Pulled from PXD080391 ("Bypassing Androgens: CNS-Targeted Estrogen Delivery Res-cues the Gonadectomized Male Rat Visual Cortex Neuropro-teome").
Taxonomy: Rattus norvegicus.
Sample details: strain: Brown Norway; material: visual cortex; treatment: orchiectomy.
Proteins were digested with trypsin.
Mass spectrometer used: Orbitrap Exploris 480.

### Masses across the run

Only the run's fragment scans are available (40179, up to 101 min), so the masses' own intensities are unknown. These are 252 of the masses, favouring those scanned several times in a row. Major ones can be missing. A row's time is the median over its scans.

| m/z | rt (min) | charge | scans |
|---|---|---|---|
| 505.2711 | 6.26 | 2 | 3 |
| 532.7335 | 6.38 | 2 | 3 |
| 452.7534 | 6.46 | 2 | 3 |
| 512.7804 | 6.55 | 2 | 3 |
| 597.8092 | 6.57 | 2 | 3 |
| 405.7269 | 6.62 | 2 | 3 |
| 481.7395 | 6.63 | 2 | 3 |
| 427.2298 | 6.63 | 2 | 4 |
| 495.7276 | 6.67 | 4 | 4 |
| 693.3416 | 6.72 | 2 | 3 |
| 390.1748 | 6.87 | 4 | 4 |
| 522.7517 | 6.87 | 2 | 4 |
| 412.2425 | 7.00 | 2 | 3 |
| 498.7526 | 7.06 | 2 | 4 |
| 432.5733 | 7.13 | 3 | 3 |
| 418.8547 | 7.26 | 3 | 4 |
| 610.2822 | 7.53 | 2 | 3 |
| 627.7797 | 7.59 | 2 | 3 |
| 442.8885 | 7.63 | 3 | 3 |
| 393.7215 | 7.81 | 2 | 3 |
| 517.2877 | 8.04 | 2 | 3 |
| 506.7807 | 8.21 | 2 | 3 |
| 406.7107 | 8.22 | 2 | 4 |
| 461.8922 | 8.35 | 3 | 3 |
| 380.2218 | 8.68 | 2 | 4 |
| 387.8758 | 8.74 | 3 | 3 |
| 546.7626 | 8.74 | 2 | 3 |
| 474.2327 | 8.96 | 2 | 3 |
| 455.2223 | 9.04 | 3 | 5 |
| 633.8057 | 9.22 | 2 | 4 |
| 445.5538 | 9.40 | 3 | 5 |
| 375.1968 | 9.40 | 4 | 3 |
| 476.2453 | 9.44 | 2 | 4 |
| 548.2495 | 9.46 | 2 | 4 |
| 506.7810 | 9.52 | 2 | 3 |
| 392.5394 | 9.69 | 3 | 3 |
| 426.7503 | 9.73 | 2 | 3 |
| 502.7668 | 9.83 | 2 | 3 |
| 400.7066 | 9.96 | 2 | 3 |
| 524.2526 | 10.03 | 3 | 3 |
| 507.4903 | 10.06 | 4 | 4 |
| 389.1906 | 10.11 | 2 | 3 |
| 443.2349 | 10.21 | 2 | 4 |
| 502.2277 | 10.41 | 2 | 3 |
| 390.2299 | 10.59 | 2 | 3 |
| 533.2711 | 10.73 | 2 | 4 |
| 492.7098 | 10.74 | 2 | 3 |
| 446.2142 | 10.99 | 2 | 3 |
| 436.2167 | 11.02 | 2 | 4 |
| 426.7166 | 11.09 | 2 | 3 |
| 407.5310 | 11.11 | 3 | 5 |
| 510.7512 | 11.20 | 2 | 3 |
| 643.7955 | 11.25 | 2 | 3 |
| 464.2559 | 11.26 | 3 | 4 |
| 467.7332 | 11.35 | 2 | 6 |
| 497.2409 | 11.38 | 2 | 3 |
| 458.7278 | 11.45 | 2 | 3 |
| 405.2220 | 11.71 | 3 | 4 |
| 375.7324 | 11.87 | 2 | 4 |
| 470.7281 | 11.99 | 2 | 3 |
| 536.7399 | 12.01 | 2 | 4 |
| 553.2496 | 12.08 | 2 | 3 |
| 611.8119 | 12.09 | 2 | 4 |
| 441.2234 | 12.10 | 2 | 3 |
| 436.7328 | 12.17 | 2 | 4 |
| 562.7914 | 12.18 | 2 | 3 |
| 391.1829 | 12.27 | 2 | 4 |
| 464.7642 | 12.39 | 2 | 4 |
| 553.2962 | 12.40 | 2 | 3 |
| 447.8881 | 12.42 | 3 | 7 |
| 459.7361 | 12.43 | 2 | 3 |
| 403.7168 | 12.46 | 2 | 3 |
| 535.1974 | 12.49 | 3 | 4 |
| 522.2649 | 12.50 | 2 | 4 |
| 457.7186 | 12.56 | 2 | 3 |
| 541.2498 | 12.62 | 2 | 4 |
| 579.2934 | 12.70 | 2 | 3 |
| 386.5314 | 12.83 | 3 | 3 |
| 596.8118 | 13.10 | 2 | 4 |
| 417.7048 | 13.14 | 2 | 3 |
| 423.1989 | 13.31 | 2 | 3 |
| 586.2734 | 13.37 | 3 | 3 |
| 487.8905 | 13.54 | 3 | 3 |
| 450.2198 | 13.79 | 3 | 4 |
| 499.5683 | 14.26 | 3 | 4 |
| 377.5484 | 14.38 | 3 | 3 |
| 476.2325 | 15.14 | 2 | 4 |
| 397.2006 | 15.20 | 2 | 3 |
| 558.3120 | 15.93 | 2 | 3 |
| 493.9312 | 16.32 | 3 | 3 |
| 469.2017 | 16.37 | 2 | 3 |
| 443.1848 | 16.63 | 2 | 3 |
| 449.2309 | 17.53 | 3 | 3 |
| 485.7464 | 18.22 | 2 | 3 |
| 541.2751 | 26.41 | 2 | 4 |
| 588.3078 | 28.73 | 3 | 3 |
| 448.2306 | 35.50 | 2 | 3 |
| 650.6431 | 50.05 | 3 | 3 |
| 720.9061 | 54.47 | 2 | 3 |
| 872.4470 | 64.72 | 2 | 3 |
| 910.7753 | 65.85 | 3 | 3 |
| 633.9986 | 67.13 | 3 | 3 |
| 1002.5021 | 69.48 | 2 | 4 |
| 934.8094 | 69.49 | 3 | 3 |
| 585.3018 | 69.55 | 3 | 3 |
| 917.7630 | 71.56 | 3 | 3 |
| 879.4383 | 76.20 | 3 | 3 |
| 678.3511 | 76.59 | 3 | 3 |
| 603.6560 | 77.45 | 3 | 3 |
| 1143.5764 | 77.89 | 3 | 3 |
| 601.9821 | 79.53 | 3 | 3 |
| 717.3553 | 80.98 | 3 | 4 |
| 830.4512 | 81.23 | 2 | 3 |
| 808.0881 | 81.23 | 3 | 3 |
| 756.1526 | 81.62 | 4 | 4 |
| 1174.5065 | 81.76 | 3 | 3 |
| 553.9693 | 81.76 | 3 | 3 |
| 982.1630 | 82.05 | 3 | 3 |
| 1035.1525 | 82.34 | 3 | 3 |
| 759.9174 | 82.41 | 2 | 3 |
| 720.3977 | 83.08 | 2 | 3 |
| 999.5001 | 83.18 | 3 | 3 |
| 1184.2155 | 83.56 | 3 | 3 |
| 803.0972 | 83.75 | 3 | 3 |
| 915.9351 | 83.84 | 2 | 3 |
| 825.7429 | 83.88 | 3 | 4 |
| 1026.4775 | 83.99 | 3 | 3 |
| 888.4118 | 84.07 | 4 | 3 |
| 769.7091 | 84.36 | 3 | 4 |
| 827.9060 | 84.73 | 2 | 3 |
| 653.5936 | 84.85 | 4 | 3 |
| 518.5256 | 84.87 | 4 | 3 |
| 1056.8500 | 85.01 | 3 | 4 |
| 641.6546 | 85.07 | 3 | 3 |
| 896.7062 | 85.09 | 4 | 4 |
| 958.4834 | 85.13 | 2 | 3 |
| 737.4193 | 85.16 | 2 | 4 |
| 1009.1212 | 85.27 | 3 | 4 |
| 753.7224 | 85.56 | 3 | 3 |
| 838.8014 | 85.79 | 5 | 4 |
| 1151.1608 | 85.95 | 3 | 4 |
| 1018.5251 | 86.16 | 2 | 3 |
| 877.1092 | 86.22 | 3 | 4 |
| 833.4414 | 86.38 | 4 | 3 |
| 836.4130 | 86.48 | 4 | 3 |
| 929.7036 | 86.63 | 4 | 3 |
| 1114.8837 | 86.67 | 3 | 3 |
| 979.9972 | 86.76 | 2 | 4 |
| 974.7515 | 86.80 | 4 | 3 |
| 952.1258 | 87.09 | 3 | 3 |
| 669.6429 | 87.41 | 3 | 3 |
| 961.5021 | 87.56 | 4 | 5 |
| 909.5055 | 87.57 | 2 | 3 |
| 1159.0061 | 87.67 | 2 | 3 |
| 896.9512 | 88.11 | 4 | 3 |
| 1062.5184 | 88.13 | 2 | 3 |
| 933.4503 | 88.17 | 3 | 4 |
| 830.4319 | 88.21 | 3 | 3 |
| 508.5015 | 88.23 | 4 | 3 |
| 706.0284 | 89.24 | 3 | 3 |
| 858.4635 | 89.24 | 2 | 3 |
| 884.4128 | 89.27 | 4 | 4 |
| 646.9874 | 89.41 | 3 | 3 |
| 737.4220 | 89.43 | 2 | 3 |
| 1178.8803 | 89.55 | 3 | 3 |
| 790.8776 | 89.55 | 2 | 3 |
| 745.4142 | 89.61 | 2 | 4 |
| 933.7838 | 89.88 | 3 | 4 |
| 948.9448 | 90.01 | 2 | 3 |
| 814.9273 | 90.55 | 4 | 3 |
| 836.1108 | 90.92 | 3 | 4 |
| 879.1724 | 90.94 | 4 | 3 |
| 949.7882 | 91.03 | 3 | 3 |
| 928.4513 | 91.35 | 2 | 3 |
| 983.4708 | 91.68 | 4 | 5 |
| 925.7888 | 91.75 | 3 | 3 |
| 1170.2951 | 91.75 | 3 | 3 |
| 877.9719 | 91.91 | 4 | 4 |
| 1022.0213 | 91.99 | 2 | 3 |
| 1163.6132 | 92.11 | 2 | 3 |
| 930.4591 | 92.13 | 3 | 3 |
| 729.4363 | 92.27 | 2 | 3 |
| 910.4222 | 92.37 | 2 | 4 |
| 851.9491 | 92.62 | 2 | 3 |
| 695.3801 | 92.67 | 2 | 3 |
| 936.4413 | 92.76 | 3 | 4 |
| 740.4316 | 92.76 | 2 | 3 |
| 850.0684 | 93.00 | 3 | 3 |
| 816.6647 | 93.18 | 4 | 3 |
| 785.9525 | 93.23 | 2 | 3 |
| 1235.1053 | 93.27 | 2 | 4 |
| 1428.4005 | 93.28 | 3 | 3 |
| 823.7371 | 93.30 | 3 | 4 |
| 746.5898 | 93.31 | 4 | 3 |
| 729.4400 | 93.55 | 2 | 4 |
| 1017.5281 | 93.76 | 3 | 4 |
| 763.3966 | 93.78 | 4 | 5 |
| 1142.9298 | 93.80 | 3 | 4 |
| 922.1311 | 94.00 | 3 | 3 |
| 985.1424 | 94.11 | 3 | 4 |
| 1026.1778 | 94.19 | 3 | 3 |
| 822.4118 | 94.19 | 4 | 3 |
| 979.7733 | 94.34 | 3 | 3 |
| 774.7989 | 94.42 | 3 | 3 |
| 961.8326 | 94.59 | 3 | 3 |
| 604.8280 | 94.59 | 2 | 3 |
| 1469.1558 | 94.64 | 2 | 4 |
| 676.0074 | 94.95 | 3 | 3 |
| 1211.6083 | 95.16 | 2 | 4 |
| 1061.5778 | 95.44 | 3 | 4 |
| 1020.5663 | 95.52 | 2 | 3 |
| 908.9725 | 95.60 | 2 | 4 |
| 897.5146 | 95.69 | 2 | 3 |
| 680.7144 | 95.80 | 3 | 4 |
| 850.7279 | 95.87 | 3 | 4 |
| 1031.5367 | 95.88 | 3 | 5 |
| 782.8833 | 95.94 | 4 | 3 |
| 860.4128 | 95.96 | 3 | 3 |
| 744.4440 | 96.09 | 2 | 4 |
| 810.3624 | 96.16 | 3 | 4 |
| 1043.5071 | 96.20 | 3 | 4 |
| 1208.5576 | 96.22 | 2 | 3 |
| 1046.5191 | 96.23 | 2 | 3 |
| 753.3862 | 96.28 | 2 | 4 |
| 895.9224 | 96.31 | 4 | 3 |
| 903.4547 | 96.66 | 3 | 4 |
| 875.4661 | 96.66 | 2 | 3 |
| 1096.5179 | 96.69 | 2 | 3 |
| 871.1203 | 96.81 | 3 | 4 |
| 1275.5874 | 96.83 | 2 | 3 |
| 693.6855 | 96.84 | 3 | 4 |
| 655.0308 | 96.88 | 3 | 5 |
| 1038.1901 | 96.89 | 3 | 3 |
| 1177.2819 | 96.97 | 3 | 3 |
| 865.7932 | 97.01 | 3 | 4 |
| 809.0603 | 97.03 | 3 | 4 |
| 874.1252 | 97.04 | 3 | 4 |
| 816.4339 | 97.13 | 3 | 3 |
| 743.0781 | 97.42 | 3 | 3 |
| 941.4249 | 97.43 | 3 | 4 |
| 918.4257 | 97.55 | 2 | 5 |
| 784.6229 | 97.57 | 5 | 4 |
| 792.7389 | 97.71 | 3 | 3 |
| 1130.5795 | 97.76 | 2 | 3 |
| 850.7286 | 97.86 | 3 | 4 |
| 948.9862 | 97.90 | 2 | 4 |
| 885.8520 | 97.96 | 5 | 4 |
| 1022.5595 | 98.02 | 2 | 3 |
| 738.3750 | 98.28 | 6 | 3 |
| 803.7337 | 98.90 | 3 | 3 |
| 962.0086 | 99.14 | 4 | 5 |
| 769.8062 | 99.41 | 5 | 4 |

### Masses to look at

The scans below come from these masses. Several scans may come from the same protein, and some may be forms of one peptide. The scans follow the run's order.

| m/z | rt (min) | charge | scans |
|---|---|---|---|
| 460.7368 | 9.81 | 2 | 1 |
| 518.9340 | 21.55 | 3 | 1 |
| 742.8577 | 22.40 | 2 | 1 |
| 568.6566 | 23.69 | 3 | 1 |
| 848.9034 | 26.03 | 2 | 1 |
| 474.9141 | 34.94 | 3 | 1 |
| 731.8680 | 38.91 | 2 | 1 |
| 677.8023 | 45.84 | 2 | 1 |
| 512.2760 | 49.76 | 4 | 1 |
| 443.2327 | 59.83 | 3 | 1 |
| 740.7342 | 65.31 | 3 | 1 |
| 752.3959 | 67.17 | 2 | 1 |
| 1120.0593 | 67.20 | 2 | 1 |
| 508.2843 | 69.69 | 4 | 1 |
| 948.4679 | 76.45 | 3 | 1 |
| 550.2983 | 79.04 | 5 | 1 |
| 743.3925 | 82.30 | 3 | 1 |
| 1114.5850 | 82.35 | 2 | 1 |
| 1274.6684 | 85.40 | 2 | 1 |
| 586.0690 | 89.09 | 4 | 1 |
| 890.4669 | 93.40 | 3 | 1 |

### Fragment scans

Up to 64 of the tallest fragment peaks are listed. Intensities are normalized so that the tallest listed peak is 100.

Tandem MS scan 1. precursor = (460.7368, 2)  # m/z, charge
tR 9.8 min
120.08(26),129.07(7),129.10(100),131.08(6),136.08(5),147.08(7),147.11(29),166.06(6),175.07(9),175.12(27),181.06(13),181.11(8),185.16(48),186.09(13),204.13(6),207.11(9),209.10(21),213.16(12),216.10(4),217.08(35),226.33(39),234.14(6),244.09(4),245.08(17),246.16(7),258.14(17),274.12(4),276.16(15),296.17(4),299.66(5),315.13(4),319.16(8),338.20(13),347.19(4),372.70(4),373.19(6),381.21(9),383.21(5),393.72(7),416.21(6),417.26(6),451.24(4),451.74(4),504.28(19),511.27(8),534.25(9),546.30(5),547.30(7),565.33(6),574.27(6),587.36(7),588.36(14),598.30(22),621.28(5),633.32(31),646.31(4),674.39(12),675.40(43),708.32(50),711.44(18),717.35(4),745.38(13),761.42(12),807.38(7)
Fragment ions: 147.11 (y1 +K); 204.13 (y2 +G); 319.16 (y3 +D); 534.25 (y5 +SQ); 621.28 (y6 +S); 708.32 (y7 +S); 807.38 (y8 +V); 213.16 (b2 +IV); 717.35 (b7); 129.10 (y1-H2O); 185.16 (a2); 451.74 (precursor-H2O^2)
ID: IVSSSQDGK (prob. 99%)
Protein: Guanine nucleotide-binding protein subunit beta-5 (Gnb5, P62882)
Likely interfering peptide: SSFSQHAR (2+, m/z 460.22): 175.07 (b2); 175.12 (y1); 246.16 (y2); 383.21 (y3); 511.27 (y4); 598.30 (y5); 745.38 (y6)

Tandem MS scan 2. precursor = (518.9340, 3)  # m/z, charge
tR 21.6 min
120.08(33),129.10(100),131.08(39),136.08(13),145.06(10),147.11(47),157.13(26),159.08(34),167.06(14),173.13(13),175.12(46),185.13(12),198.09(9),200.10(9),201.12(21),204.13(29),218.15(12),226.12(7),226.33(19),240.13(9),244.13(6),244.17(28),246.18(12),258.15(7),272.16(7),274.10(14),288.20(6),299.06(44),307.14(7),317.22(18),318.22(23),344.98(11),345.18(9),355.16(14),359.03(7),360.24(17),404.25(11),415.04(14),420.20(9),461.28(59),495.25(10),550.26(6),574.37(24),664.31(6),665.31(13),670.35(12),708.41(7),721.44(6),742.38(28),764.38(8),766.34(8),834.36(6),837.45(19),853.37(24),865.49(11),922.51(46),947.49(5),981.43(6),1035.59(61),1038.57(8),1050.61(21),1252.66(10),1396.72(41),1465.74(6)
Fragment ions: 175.12 (y1 +R); 360.24 (y3 +GK); 461.28 (y4 +T); 574.37 (y5 +L); 721.44 (y6 +F); 865.49 (y8 +GS); 922.51 (y9 +G); 1050.61 (y10 +K); 1252.66 (y12 +SD); 670.35 (y13^2 +S); 1396.72 (y14 +G); 742.38 (y15^2 +S); 495.25 (y15^3); 159.08 (b2 +AS); 834.36 (b10); 981.43 (b11 +F); 1465.74 (y15-H2O); 198.09 (b3-H2O); 131.08 (a2); 120.08 (immonium F)
ID: ASGSSDKGGSFLTGKR (prob. 99%)
Protein: WD repeat-containing protein 7 (Wdr7, Q9ERH3)

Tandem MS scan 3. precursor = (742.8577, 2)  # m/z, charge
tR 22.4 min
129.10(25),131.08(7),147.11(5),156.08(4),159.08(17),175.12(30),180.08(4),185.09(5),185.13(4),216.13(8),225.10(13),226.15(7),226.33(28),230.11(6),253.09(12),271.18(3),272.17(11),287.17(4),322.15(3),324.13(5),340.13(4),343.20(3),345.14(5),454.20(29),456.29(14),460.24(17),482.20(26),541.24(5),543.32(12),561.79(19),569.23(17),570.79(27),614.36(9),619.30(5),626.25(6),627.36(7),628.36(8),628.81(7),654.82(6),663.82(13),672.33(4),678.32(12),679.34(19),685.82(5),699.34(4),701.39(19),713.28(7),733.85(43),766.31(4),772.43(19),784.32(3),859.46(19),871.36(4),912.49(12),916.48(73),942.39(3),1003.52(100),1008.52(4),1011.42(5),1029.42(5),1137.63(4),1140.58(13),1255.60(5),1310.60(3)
Fragment ions: 175.12 (y1 +R); 456.29 (y4 +PAL); 543.32 (y5 +S); 614.36 (y6 +A); 701.39 (y7 +S); 772.43 (y8 +A); 859.46 (y9 +S); 916.48 (y10 +G); 1003.52 (y11 +S); 1140.58 (y12 +H); 570.79 (y12^2); 1255.60 (y13 +D); 663.82 (y14^2 +A); 699.34 (y15^2 +A); 159.08 (b2 +SA); 230.11 (b3 +A); 345.14 (b4 +D); 482.20 (b5 +H); 569.23 (b6 +S); 626.25 (b7 +G); 713.28 (b8 +S); 784.32 (b9 +A); 871.36 (b10 +S); 942.39 (b11 +A); 1029.42 (b12 +S); 1310.60 (b15 +PAL); 271.18 (y2-NH3); 561.79 (y12-H2O^2); 619.30 (y13-H2O^2); 654.82 (y14-H2O^2); 766.31 (b9-H2O); 1011.42 (b12-H2O); 131.08 (a2); 454.20 (a5); 541.24 (a6); 733.85 (precursor-H2O^2); 185.09 (internal SP); 185.13 (internal AL); 225.10 (internal HS); 253.09 (internal DH); 324.13 (internal ADH); 340.13 (internal DHS)
ID: SAADHSGSASASPALR (prob. 99%)
Protein: WD repeat-containing protein 7 (Wdr7, Q9ERH3)

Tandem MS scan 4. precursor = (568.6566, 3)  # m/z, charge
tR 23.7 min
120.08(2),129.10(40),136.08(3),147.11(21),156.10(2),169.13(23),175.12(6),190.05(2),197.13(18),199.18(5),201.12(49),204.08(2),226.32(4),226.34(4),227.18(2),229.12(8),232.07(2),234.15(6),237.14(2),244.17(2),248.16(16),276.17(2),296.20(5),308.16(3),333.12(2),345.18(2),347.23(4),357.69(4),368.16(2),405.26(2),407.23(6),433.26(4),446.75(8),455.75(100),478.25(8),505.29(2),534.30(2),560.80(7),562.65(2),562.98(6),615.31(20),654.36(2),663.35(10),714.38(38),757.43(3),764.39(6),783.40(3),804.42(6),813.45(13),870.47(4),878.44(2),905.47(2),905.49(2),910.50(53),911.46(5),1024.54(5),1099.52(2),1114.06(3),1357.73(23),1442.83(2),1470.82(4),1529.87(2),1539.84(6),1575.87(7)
Fragment ions: 147.11 (y1 +K); 234.15 (y2 +S); 347.23 (y3 +L); 1575.87 (y15); 1357.73 (b13); 1470.82 (b14 +L); 129.10 (y1-H2O); 1539.84 (b15-H2O); 1442.83 (a14); 562.65 (precursor-H2O^3); 562.98 (precursor-NH3^3)
ID: KGPTRPPRPGTPDLSK (prob. 90%)
Protein: WD repeat-containing protein 7 (Wdr7, Q9ERH3)

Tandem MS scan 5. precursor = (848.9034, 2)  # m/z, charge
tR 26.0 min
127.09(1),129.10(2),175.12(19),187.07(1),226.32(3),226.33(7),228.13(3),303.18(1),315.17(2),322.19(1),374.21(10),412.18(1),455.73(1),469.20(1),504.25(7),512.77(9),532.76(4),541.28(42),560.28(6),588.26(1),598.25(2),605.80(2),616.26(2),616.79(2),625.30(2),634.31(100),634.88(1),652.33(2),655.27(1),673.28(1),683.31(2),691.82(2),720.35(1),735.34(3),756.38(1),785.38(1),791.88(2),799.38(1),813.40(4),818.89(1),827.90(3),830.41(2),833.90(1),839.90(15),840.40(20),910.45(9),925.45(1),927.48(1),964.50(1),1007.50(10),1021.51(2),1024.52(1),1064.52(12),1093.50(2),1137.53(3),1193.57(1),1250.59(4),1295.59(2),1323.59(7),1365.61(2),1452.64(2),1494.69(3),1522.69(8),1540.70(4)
Fragment ions: 175.12 (y1 +R); 303.18 (y2 +Q); 374.21 (y3 +A); 560.28 (y5 +GE); 927.48 (y9); 1024.52 (y10 +P); 512.77 (y10^2); 541.28 (y11^2 +G); 605.80 (y12^2 +E); 634.31 (y13^2 +G); 691.82 (y14^2 +D); 735.34 (y15^2 +S); 791.88 (y16^2 +L); 228.13 (b3 +GGL); 315.17 (b4 +S); 616.26 (b7 +DGE); 673.28 (b8 +G); 1137.53 (b13); 1323.59 (b15 +GE); 1522.69 (b17 +AQ); 756.38 (y7-NH3); 813.40 (y8-NH3); 910.45 (y9-NH3); 455.73 (y9-NH3^2); 1007.50 (y10-NH3); 504.25 (y10-NH3^2); 1064.52 (y11-NH3); 532.76 (y11-NH3^2); 1193.57 (y12-NH3); 1250.59 (y13-NH3); 625.30 (y13-H2O^2); 1365.61 (y14-NH3); 683.31 (y14-NH3^2); 1452.64 (y15-NH3); 412.18 (b5-H2O); 469.20 (b6-H2O); 598.25 (b7-H2O); 655.27 (b8-H2O); 588.26 (a7); 1295.59 (a15); 1494.69 (a17); 839.90 (precursor-H2O^2); 840.40 (precursor-NH3^2); 187.07 (internal GE)
ID: GGLSDGEGPPGGRGEAQR (prob. 99%)
Protein: Synaptic vesicle glycoprotein 2A (Sv2a, Q02563)

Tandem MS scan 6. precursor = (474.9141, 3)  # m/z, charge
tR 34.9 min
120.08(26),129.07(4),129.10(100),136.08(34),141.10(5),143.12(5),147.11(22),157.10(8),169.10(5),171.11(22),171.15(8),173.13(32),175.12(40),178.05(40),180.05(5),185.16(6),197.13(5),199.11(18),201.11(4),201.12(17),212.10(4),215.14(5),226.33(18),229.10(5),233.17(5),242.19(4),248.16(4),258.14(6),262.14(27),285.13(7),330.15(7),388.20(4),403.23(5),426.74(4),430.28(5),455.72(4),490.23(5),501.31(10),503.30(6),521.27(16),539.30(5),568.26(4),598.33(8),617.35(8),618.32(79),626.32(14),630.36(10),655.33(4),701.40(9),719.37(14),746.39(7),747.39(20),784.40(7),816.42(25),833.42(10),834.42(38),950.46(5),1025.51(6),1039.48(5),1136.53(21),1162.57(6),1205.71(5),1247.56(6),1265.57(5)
Fragment ions: 147.11 (y1 +K); 568.26 (y4 +EYE); 1025.51 (y8); 1162.57 (y9 +H); 388.20 (y9^3); 655.33 (y10^2 +F); 598.33 (b5); 129.10 (y1-H2O); 258.14 (y2-H2O); 233.17 (a2); 120.08 (immonium F); 136.08 (immonium Y)
ID: LFHSLEKEYEK (prob. 90%)
Protein: Hook microtubule-tethering protein 3 (Hook3, A0A8I6AQA0)
Likely interfering peptide: MPTPPNYK (2+, m/z 474.24): 229.10 (b2); 330.15 (b3); 521.27 (y4); 618.32 (y5); 719.37 (y6); 816.42 (y7)

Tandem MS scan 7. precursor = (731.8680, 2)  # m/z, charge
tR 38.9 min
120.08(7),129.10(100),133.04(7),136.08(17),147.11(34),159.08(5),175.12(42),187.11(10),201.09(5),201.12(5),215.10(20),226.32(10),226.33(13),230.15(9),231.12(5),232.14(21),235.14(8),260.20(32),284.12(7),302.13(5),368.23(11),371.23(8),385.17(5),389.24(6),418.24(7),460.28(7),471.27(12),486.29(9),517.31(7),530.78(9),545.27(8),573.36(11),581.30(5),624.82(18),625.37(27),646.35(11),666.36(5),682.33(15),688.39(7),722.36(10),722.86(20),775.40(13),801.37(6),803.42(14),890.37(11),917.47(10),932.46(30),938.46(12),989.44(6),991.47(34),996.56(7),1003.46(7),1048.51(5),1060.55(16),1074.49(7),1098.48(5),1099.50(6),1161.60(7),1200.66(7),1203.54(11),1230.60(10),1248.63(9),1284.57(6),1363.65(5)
Fragment ions: 147.11 (y1 +K); 260.20 (y2 +L); 389.24 (y3 +E); 460.28 (y4 +A); 573.36 (y5 +L); 688.39 (y6 +D); 803.42 (y7 +D); 932.46 (y8 +E); 1060.55 (y9 +K); 530.78 (y9^2); 1161.60 (y10 +T); 581.30 (y10^2); 1248.63 (y11 +S); 624.82 (y11^2); 1363.65 (y12 +D); 682.33 (y12^2); 215.10 (b2 +VD); 302.13 (b3 +S); 890.37 (b8); 1003.46 (b9 +L); 1074.49 (b10 +A); 1203.54 (b11 +E); 129.10 (y1-H2O); 371.23 (y3-H2O); 284.12 (b3-H2O); 385.17 (b4-H2O); 187.11 (a2); 722.86 (precursor-H2O^2); 201.09 (internal AE); 230.15 (internal TK)
ID: VDSTKEDDLAELK (prob. 99%)
Protein: Rap1 GTPase-GDP dissociation stimulator 1 (Rap1gds1, A0A0G2K1D2)

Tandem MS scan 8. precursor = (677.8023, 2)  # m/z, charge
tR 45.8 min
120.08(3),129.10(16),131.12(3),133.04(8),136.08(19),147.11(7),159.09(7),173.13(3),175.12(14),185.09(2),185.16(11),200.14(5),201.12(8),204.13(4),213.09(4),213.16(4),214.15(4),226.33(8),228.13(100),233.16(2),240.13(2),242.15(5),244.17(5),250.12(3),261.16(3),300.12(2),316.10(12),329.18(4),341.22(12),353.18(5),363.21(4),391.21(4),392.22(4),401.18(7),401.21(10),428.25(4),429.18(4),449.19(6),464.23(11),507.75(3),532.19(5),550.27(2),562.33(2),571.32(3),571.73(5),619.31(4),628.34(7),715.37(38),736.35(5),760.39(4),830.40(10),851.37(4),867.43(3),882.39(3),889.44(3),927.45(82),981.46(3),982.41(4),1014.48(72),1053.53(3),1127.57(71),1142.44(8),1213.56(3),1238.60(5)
Fragment ions: 147.11 (y1 +K); 550.27 (y4 +C(cam)KD); 736.35 (y5 +W); 851.37 (y6 +D); 982.41 (y7 +M); 1142.44 (y8 +C(cam)); 571.73 (y8^2); 213.16 (b2 +VL); 129.10 (y1-H2O); 185.16 (a2); 133.04 (immonium C(cam)); 159.09 (immonium W)
ID: VLC(cam)MDWC(cam)KDK (prob. 90%)
Protein: Guanine nucleotide-binding protein subunit beta-5 (Gnb5, P62882)
Likely interfering peptide: VQISPDSGGLPER (2+, m/z 677.85): 175.12 (y1); 228.13 (b2); 341.22 (b3); 401.21 (y3); 428.25 (b4); 571.32 (y5); 628.34 (y6); 715.37 (y7); 830.40 (y8); 927.45 (y9); 1014.48 (y10); 1127.57 (y11)

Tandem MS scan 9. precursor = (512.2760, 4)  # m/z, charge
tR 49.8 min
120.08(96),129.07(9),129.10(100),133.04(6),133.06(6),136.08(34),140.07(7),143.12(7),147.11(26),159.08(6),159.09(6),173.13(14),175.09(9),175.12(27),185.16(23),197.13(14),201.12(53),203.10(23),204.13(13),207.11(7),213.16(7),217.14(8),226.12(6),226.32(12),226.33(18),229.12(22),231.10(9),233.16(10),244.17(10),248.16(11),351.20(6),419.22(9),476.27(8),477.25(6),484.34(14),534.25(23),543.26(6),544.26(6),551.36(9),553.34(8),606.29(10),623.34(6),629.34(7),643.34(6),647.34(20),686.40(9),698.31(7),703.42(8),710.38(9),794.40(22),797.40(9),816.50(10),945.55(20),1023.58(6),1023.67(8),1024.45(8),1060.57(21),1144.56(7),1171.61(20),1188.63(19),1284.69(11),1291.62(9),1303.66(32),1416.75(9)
Fragment ions: 175.12 (y1 +R); 703.42 (y6); 816.50 (y7 +L); 945.55 (y8 +E); 1060.57 (y9 +D); 1188.63 (y10 +Q); 1303.66 (y11 +D); 1416.75 (y12 +L); 629.34 (b5); 686.40 (y6-NH3); 1171.61 (y10-NH3); 606.29 (b10-H2O^2)
ID: LKQQMLDQDELLASTRR selected as M+1 (prob. 99%)
Protein: Kinesin heavy chain isoform 5C (Kif5c, P56536)

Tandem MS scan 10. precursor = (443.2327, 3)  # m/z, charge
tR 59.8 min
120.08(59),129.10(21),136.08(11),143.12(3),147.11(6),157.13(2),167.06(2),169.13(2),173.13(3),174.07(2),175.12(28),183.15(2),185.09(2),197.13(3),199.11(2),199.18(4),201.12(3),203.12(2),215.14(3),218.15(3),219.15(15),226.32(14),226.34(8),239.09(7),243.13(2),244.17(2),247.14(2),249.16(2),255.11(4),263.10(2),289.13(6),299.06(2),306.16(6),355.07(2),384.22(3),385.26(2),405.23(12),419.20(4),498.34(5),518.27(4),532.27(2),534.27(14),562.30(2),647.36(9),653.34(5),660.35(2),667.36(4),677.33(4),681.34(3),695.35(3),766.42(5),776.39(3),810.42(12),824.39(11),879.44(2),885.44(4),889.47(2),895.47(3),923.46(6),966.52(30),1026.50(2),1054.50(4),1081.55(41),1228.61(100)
Fragment ions: 175.12 (y1 +R); 306.16 (y2 +M); 405.23 (y3 +V); 534.27 (y4 +E); 647.36 (y5 +L); 810.42 (y6 +Y); 966.52 (y7 +R); 1081.55 (y8 +D); 1228.61 (y9 +F); 247.14 (b2 +VF); 518.27 (b4 +DR); 681.34 (b5 +Y); 923.46 (b7 +LE); 289.13 (y2-NH3); 532.27 (y8-H2O^2); 219.15 (a2); 653.34 (a5); 895.47 (a7); 215.14 (internal LE-CO); 243.13 (internal LE); 263.10 (internal FD); 419.20 (internal FDR); 562.30 (internal RYLE); 120.08 (immonium F); 136.08 (immonium Y)
ID: VFDRYLEVMR (prob. 99%)
Protein: Serine/threonine-protein phosphatase 2A activator (Ptpa, F7FF51)

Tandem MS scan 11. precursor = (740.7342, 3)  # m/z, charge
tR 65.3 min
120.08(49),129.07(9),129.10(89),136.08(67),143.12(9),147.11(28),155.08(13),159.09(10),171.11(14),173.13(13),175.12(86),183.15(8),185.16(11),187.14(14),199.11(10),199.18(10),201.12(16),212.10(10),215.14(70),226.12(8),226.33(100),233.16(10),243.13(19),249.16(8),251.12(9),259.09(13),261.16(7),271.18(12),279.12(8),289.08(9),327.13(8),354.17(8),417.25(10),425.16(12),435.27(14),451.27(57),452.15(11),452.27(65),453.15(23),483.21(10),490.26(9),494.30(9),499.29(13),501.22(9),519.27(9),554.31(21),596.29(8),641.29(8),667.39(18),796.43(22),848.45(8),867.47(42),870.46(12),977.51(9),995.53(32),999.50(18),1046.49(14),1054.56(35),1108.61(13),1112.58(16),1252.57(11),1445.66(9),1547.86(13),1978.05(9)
Fragment ions: 147.11 (y1 +K); 417.25 (y4 +NGV); 554.31 (y5 +H); 667.39 (y6 +I); 796.43 (y7 +E); 867.47 (y8 +A); 995.53 (y9 +Q); 1108.61 (y10 +I); 1978.05 (y17); 243.13 (b2 +EI); 501.22 (b4 +EE); 870.46 (b7 +LKQ); 999.50 (b8 +E); 1112.58 (b9 +L); 129.10 (y1-H2O); 354.17 (b3-H2O); 483.21 (b4-H2O); 596.29 (b5-H2O); 215.14 (a2); 499.29 (internal ELKQ)
ID: EIEELKQELIQAEIHNGVK (prob. 99%)
Protein: Aminoacyl tRNA synthetase complex-interacting multifunctional protein 1 (Aimp1, Q4G079)

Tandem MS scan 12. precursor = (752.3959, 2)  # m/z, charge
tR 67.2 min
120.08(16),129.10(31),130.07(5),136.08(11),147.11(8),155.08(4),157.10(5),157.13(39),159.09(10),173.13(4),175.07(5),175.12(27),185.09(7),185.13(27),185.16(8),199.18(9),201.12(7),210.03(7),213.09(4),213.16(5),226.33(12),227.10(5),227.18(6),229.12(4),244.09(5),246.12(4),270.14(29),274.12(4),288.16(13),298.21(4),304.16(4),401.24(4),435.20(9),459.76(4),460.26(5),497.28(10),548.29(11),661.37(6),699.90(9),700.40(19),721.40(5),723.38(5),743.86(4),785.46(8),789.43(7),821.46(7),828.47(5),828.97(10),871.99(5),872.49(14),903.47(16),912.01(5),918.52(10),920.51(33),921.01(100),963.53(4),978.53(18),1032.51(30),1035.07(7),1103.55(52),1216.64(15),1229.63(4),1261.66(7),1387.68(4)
Fragment ions: 175.12 (y1 +R); 304.16 (y2 +E); 435.20 (y3 +M); 548.29 (y4 +L); 661.37 (y5 +I); 789.43 (y6 +Q); 903.47 (y7 +N); 1032.51 (y8 +E); 1103.55 (y9 +A); 1216.64 (y10 +L); 175.07 (b2 +SS); 288.16 (b3 +L); 401.24 (b4 +L); 270.14 (b3-H2O); 298.21 (internal LLA)
ID: SSLLAENQILMER (prob. 99%)
Protein: Hook microtubule-tethering protein 3 (Hook3, A0A8I6AQA0)

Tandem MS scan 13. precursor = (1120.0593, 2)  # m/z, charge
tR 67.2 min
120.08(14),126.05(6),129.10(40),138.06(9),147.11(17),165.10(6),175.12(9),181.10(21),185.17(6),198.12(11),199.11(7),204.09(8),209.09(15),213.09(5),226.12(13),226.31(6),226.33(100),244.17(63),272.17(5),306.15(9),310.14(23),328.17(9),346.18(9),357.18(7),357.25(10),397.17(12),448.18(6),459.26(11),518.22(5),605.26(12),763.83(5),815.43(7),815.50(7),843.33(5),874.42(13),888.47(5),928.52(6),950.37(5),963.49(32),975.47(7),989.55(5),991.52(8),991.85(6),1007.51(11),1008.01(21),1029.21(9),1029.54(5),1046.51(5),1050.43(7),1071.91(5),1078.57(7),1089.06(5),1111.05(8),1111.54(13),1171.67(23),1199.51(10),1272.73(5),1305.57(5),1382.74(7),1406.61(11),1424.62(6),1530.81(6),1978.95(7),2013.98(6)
Fragment ions: 147.11 (y1 +K); 244.17 (y2 +P); 357.25 (y3 +I); 815.50 (y7); 1171.67 (y11); 1272.73 (y12 +T); 1530.81 (y14 +EE); 1007.51 (y19^2); 226.12 (b2 +QP); 1424.62 (b14); 129.10 (y1-H2O); 209.09 (b2-NH3); 306.15 (b3-NH3); 518.22 (b5-NH3); 605.26 (b6-NH3); 950.37 (b9-NH3); 1050.43 (b10-H2O); 1305.57 (b13-H2O); 1406.61 (b14-H2O); 198.12 (a2); 1111.05 (precursor-H2O^2); 1111.54 (precursor-NH3^2); 310.14 (internal PPD); 328.17 (internal PTF-H2O); 346.18 (internal PTF); 357.18 (internal TPSA); 397.17 (internal PPDS); 459.26 (internal PTFI); 120.08 (immonium F); 1008.01 (y19^2 13C)
ID: QPPPDSSEETPSATPTFIIPK (prob. 90%)
Protein: Serine/threonine-protein phosphatase 2A activator (Ptpa, F7FF51)

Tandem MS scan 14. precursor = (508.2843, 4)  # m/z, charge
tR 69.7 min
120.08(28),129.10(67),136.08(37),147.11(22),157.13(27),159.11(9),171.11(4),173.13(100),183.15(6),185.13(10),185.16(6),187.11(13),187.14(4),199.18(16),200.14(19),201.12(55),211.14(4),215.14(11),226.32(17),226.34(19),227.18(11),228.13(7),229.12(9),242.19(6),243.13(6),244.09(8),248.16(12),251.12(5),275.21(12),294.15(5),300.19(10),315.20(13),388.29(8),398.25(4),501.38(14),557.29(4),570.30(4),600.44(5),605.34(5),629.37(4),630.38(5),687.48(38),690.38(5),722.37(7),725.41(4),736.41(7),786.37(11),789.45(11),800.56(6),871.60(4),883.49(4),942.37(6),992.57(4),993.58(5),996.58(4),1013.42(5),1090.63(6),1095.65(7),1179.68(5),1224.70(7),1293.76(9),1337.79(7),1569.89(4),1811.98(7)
Fragment ions: 147.11 (y1 +K); 275.21 (y2 +K); 388.29 (y3 +L); 501.38 (y4 +L); 600.44 (y5 +V); 687.48 (y6 +S); 800.56 (y7 +I); 871.60 (y8 +A); 201.12 (b2 +SL); 129.10 (y1-H2O); 1569.89 (y15-NH3); 1811.98 (y17-H2O); 173.13 (a2); 300.19 (internal ISV)
ID: SLQDQGSKAEDAISVLLKK (prob. 99%)
Protein: Hook microtubule-tethering protein 3 (Hook3, A0A8I6AQA0)

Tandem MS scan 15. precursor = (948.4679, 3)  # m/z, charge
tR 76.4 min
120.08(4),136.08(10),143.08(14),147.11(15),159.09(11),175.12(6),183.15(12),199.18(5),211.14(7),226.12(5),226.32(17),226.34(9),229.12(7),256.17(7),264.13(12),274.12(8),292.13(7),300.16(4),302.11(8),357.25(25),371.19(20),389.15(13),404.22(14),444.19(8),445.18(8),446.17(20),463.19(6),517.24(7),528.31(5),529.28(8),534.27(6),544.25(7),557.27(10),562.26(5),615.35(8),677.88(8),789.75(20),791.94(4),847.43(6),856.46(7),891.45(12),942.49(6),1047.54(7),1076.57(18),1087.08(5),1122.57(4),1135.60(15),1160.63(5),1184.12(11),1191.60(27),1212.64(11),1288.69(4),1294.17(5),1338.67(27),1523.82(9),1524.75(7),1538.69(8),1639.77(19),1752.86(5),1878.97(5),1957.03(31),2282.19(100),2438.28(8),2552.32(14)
Fragment ions: 147.11 (y1 +K); 357.25 (y3 +PL); 1122.57 (y10); 229.12 (b2 +DI); 463.19 (b4-H2O); 136.08 (immonium Y)
ID: DIHDLN(deam)TVIPVTELC(cam)SAEYLDSPLK (prob. 45%)
Protein: POTE ankyrin domain family member 1 (Potefam1l1, A0A8I6A697), if the peptide is right

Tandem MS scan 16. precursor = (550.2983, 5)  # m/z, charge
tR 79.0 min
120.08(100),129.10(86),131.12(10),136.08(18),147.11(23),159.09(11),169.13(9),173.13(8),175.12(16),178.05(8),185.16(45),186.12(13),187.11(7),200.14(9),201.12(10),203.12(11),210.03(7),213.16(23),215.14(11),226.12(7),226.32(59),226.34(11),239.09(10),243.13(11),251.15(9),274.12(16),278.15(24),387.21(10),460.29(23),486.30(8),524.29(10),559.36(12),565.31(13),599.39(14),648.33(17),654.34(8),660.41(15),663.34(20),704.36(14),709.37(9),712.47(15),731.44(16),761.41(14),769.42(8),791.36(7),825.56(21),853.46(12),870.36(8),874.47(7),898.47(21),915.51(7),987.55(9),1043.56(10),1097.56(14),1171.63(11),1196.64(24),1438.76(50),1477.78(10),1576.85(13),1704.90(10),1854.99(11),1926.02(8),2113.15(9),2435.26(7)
Fragment ions: 147.11 (y1 +K); 278.15 (y2 +M); 524.29 (y4 +FV); 709.37 (y6 +GQ); 1477.78 (y13); 1576.85 (y14 +V); 1704.90 (y15 +Q); 2435.26 (y21); 200.14 (b2 +AK); 565.31 (b5 +LHD); 1043.56 (b9); 1171.63 (b10 +Q); 1854.99 (b16); 1926.02 (b17 +A); 129.10 (y1-H2O); 120.08 (immonium F)
ID: AKLHDVELHQVAERVEALGQFVMK (prob. 99%)
Protein: Guanine nucleotide-binding protein subunit beta-5 (Gnb5, P62882)

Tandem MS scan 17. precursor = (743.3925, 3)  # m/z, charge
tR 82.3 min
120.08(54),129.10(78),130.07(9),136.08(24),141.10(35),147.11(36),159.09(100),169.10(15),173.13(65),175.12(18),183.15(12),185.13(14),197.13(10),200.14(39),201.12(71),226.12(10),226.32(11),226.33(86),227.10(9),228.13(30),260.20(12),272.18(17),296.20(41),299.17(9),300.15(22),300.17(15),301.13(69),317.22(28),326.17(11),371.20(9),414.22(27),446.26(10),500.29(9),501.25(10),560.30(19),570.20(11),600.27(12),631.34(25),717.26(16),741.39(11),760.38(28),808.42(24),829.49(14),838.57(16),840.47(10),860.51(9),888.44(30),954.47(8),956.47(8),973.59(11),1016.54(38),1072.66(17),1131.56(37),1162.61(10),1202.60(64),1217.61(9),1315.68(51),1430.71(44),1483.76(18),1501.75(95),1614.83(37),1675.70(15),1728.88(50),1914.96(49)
Fragment ions: 147.11 (y1 +K); 260.20 (y2 +L); 317.22 (y3 +G); 446.26 (y4 +E); 560.30 (y5 +N); 631.34 (y6 +A); 760.38 (y7 +E); 888.44 (y8 +Q); 1016.54 (y9 +K); 1131.56 (y10 +D); 1202.60 (y11 +A); 1315.68 (y12 +I); 1430.71 (y13 +D); 1501.75 (y14 +A); 1614.83 (y15 +I); 1728.88 (y16 +N); 1914.96 (y17 +W); 201.12 (b2 +LS); 500.29 (b4 +IW); 956.47 (b17^2); 129.10 (y1-H2O); 296.20 (b3-H2O); 173.13 (a2); 185.13 (internal IA); 200.14 (internal NI-CO); 228.13 (internal NI); 299.17 (internal NIA); 301.13 (internal WN); 414.22 (internal IWN); 501.25 (internal SIWN); 159.09 (immonium W)
ID: LSIWNIADIADKQEANEGLK (prob. 99%)
Protein: WD repeat-containing protein 7 (Wdr7, Q9ERH3)

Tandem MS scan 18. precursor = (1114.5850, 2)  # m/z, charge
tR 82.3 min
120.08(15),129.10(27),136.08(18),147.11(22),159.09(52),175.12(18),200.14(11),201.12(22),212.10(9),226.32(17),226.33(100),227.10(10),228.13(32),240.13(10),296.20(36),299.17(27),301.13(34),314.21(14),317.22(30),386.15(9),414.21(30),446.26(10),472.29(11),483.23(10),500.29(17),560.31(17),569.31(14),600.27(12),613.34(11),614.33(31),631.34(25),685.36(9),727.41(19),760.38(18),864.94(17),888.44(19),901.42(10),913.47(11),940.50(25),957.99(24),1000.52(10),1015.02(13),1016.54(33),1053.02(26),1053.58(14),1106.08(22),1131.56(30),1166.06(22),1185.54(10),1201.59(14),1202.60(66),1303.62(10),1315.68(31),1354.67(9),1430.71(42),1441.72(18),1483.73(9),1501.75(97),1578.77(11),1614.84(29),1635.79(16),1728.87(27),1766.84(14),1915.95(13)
Same neutral mass as scan 17, at another charge and at about the same time. Recurring here: scan 17's y9, y10, y11, y12, y13, y14, y15 and y16.
Fragment ions: 147.11 (y1 +K); 317.22 (y3 +GL); 446.26 (y4 +E); 560.31 (y5 +N); 631.34 (y6 +A); 760.38 (y7 +E); 888.44 (y8 +Q); 1016.54 (y9 +K); 1131.56 (y10 +D); 1202.60 (y11 +A); 1315.68 (y12 +I); 1430.71 (y13 +D); 1501.75 (y14 +A); 1614.84 (y15 +I); 1728.87 (y16 +N); 864.94 (y16^2); 957.99 (y17^2 +W); 201.12 (b2 +LS); 314.21 (b3 +I); 500.29 (b4 +W); 614.33 (b5 +N); 727.41 (b6 +I); 913.47 (b8 +AD); 129.10 (y1-H2O); 1483.73 (y14-H2O); 296.20 (b3-H2O); 472.29 (a4); 1106.08 (precursor-NH3^2); 200.14 (internal NI-CO); 228.13 (internal NI); 299.17 (internal NIA); 301.13 (internal WN); 414.21 (internal IWN); 159.09 (immonium W)
ID: LSIWNIADIADKQEANEGLK (prob. 99%)
Protein: WD repeat-containing protein 7 (Wdr7, Q9ERH3)

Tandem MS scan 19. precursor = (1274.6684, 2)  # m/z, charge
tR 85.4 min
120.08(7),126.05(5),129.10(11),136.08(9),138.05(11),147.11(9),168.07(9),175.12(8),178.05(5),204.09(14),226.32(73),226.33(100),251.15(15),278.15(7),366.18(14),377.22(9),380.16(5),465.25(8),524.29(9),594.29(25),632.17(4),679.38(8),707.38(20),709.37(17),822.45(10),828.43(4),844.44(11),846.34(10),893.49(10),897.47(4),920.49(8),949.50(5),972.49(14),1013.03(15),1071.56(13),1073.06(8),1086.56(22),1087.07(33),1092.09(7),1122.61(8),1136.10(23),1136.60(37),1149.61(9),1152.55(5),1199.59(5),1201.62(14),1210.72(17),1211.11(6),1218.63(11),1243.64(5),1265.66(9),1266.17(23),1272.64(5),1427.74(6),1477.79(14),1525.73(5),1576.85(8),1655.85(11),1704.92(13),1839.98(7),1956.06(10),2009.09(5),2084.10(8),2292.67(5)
Compared with scan 16, the neutral mass is about 199.13 Da lighter. Recurring here: that scan's y1, y2, y4, y6, y13, y14 and y15. Shifted by that mass: that scan's b5 to 366.18 (b3 here), b9 to 844.44 (b7 here), b10 to 972.49 (b8 here), b16 to 1655.85 (b14 here).
Fragment ions: 147.11 (y1 +K); 278.15 (y2 +M); 377.22 (y3 +V); 524.29 (y4 +F); 709.37 (y6 +GQ); 822.45 (y7 +L); 893.49 (y8 +A); 1477.79 (y13); 1576.85 (y14 +V); 1704.92 (y15 +Q); 2084.10 (y18 +ELH); 1092.09 (y19^2 +V); 1149.61 (y20^2 +D); 251.15 (b2 +LH); 366.18 (b3 +D); 465.25 (b4 +V); 594.29 (b5 +E); 707.38 (b6 +L); 844.44 (b7 +H); 972.49 (b8 +Q); 1071.56 (b9 +V); 1427.74 (b12 +AER); 1655.85 (b14 +VE); 828.43 (b14^2); 1839.98 (b16 +AL); 920.49 (b16^2); 1013.03 (b18^2 +GQ); 1086.56 (b19^2 +F); 1136.10 (b20^2 +V); 1201.62 (b21^2 +M); 129.10 (y1-H2O); 679.38 (a6); 1265.66 (precursor-H2O^2); 1266.17 (precursor-NH3^2); 120.08 (immonium F); 1087.07 (b19^2 13C); 1136.60 (b20^2 13C)
ID: LHDVELHQVAERVEALGQFVMK (prob. 99%)
Protein: Guanine nucleotide-binding protein subunit beta-5 (Gnb5, P62882)

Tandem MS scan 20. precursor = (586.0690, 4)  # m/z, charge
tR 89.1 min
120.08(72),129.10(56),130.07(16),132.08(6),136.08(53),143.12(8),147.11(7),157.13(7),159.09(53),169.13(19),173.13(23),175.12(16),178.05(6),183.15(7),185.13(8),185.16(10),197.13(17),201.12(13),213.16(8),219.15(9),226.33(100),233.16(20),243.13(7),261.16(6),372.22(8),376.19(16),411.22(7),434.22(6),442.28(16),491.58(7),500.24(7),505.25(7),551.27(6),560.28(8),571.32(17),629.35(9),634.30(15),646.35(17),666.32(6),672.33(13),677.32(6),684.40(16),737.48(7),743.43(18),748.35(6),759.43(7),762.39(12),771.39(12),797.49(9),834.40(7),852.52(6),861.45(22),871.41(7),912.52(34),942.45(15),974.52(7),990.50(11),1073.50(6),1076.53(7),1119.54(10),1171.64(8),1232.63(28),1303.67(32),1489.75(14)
Fragment ions: 175.12 (y1 +R); 434.22 (y3 +MQ); 505.25 (y4 +A); 634.30 (y5 +E); 762.39 (y6 +K); 990.50 (y8 +EV); 1119.54 (y9 +E); 560.28 (y9^2); 1232.63 (y10 +L); 1303.67 (y11 +A); 1489.75 (y12 +W); 852.52 (b8); 551.27 (y9-H2O^2); 411.22 (internal PVVD); 159.09 (immonium W)
ID: IKPVVDSLWALEEVKEAMQR (prob. 99%)
Protein: Vesicle amine transport 1-like (Vat1l, M0R3N4)

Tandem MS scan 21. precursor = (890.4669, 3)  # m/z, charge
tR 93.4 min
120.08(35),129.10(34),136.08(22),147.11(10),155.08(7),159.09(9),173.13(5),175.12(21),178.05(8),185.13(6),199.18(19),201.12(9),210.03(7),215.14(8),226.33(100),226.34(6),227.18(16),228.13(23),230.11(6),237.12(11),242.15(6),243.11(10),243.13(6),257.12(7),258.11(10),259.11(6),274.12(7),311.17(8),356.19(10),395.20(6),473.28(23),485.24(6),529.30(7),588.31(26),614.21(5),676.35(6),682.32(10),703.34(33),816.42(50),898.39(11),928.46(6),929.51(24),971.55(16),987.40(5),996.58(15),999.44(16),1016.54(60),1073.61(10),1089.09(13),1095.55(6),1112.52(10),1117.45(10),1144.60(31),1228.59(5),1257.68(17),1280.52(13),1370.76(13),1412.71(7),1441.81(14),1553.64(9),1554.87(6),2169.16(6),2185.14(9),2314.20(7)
Fragment ions: 175.12 (y1 +R); 473.28 (y4 +ANL); 588.31 (y5 +D); 703.34 (y6 +D); 816.42 (y7 +L); 929.51 (y8 +L); 1016.54 (y9 +S); 1144.60 (y10 +Q); 1257.68 (y11 +L); 1370.76 (y12 +L); 1441.81 (y13 +A); 1554.87 (y14 +I); 2185.14 (y20); 2314.20 (y21 +E); 228.13 (b2 +IN); 356.19 (b3 +Q); 485.24 (b4 +E); 987.40 (b9); 1228.59 (b11 +KI); 1412.71 (b13 +AL); 185.13 (internal IA); 199.18 (internal LL-CO); 227.18 (internal LL); 230.11 (internal QE-CO); 242.15 (internal LQ); 243.11 (internal NQ); 258.11 (internal QE)
ID: INQEGSDNEKIALLQSLLDDANLR (prob. 99%)
Protein: Hook microtubule-tethering protein 3 (Hook3, A0A8I6AQA0)
Likely interfering peptide: LSEEEILENQDLFLTSEATDYGR (3+, m/z 891.43): 201.12 (b2); 395.20 (y3); 682.32 (y6); 898.39 (y8); 999.44 (y9); 1112.52 (y10)

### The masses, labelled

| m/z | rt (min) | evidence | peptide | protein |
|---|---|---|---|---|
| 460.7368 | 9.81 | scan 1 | IVSSSQDGK | Gnb5 |
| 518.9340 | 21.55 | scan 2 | ASGSSDKGGSFLTGKR | Wdr7 |
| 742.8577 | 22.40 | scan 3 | SAADHSGSASASPALR | Wdr7 |
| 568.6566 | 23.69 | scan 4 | KGPTRPPRPGTPDLSK | Wdr7 |
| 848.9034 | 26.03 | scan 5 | GGLSDGEGPPGGRGEAQR | Sv2a |
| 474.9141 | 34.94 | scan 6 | LFHSLEKEYEK | Hook3 |
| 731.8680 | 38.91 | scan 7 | VDSTKEDDLAELK | Rap1gds1 |
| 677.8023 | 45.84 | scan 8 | VLC(cam)MDWC(cam)KDK | Gnb5 |
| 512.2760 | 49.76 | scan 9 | LKQQMLDQDELLASTRR selected as M+1 | Kif5c |
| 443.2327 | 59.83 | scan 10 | VFDRYLEVMR | Ptpa |
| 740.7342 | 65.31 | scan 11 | EIEELKQELIQAEIHNGVK | Aimp1 |
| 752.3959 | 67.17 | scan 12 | SSLLAENQILMER | Hook3 |
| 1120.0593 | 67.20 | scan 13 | QPPPDSSEETPSATPTFIIPK | Ptpa |
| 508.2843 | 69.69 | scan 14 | SLQDQGSKAEDAISVLLKK | Hook3 |
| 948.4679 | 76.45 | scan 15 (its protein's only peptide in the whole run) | DIHDLN(deam)TVIPVTELC(cam)SAEYLDSPLK (only a guess) | Potefam1l1, if the peptide is right (rests on one peptide) |
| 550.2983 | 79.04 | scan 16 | AKLHDVELHQVAERVEALGQFVMK | Gnb5 |
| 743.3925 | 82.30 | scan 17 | LSIWNIADIADKQEANEGLK | Wdr7 |
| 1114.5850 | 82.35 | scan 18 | LSIWNIADIADKQEANEGLK | Wdr7 |
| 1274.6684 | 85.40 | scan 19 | LHDVELHQVAERVEALGQFVMK | Gnb5 |
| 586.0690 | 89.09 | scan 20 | IKPVVDSLWALEEVKEAMQR | Vat1l |
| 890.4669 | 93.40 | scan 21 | INQEGSDNEKIALLQSLLDDANLR | Hook3 |

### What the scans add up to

- Scans 1, 8, 16 and 19: 4 peptides of Guanine nucleotide-binding protein subunit beta-5 (Gnb5, P62882). These scans cover residues 31-54, 66-75 and 78-86 of its 353 residues.
- Scans 2, 3, 4, 17 and 18: 4 peptides of WD repeat-containing protein 7 (Wdr7, Q9ERH3). These scans cover residues 353-372, 723-738, 916-931 and 958-973 of its 1488 residues.
- Scans 6, 12, 14 and 21: 4 peptides of Hook microtubule-tethering protein 3 (Hook3, A0A8I6AQA0). These scans cover residues 214-226, 479-502, 530-548 and 645-655 of its 720 residues.
- Scans 10 and 13: 2 peptides of Serine/threonine-protein phosphatase 2A activator (Ptpa, F7FF51). These scans cover residues 7-27 and 184-193 of its 346 residues.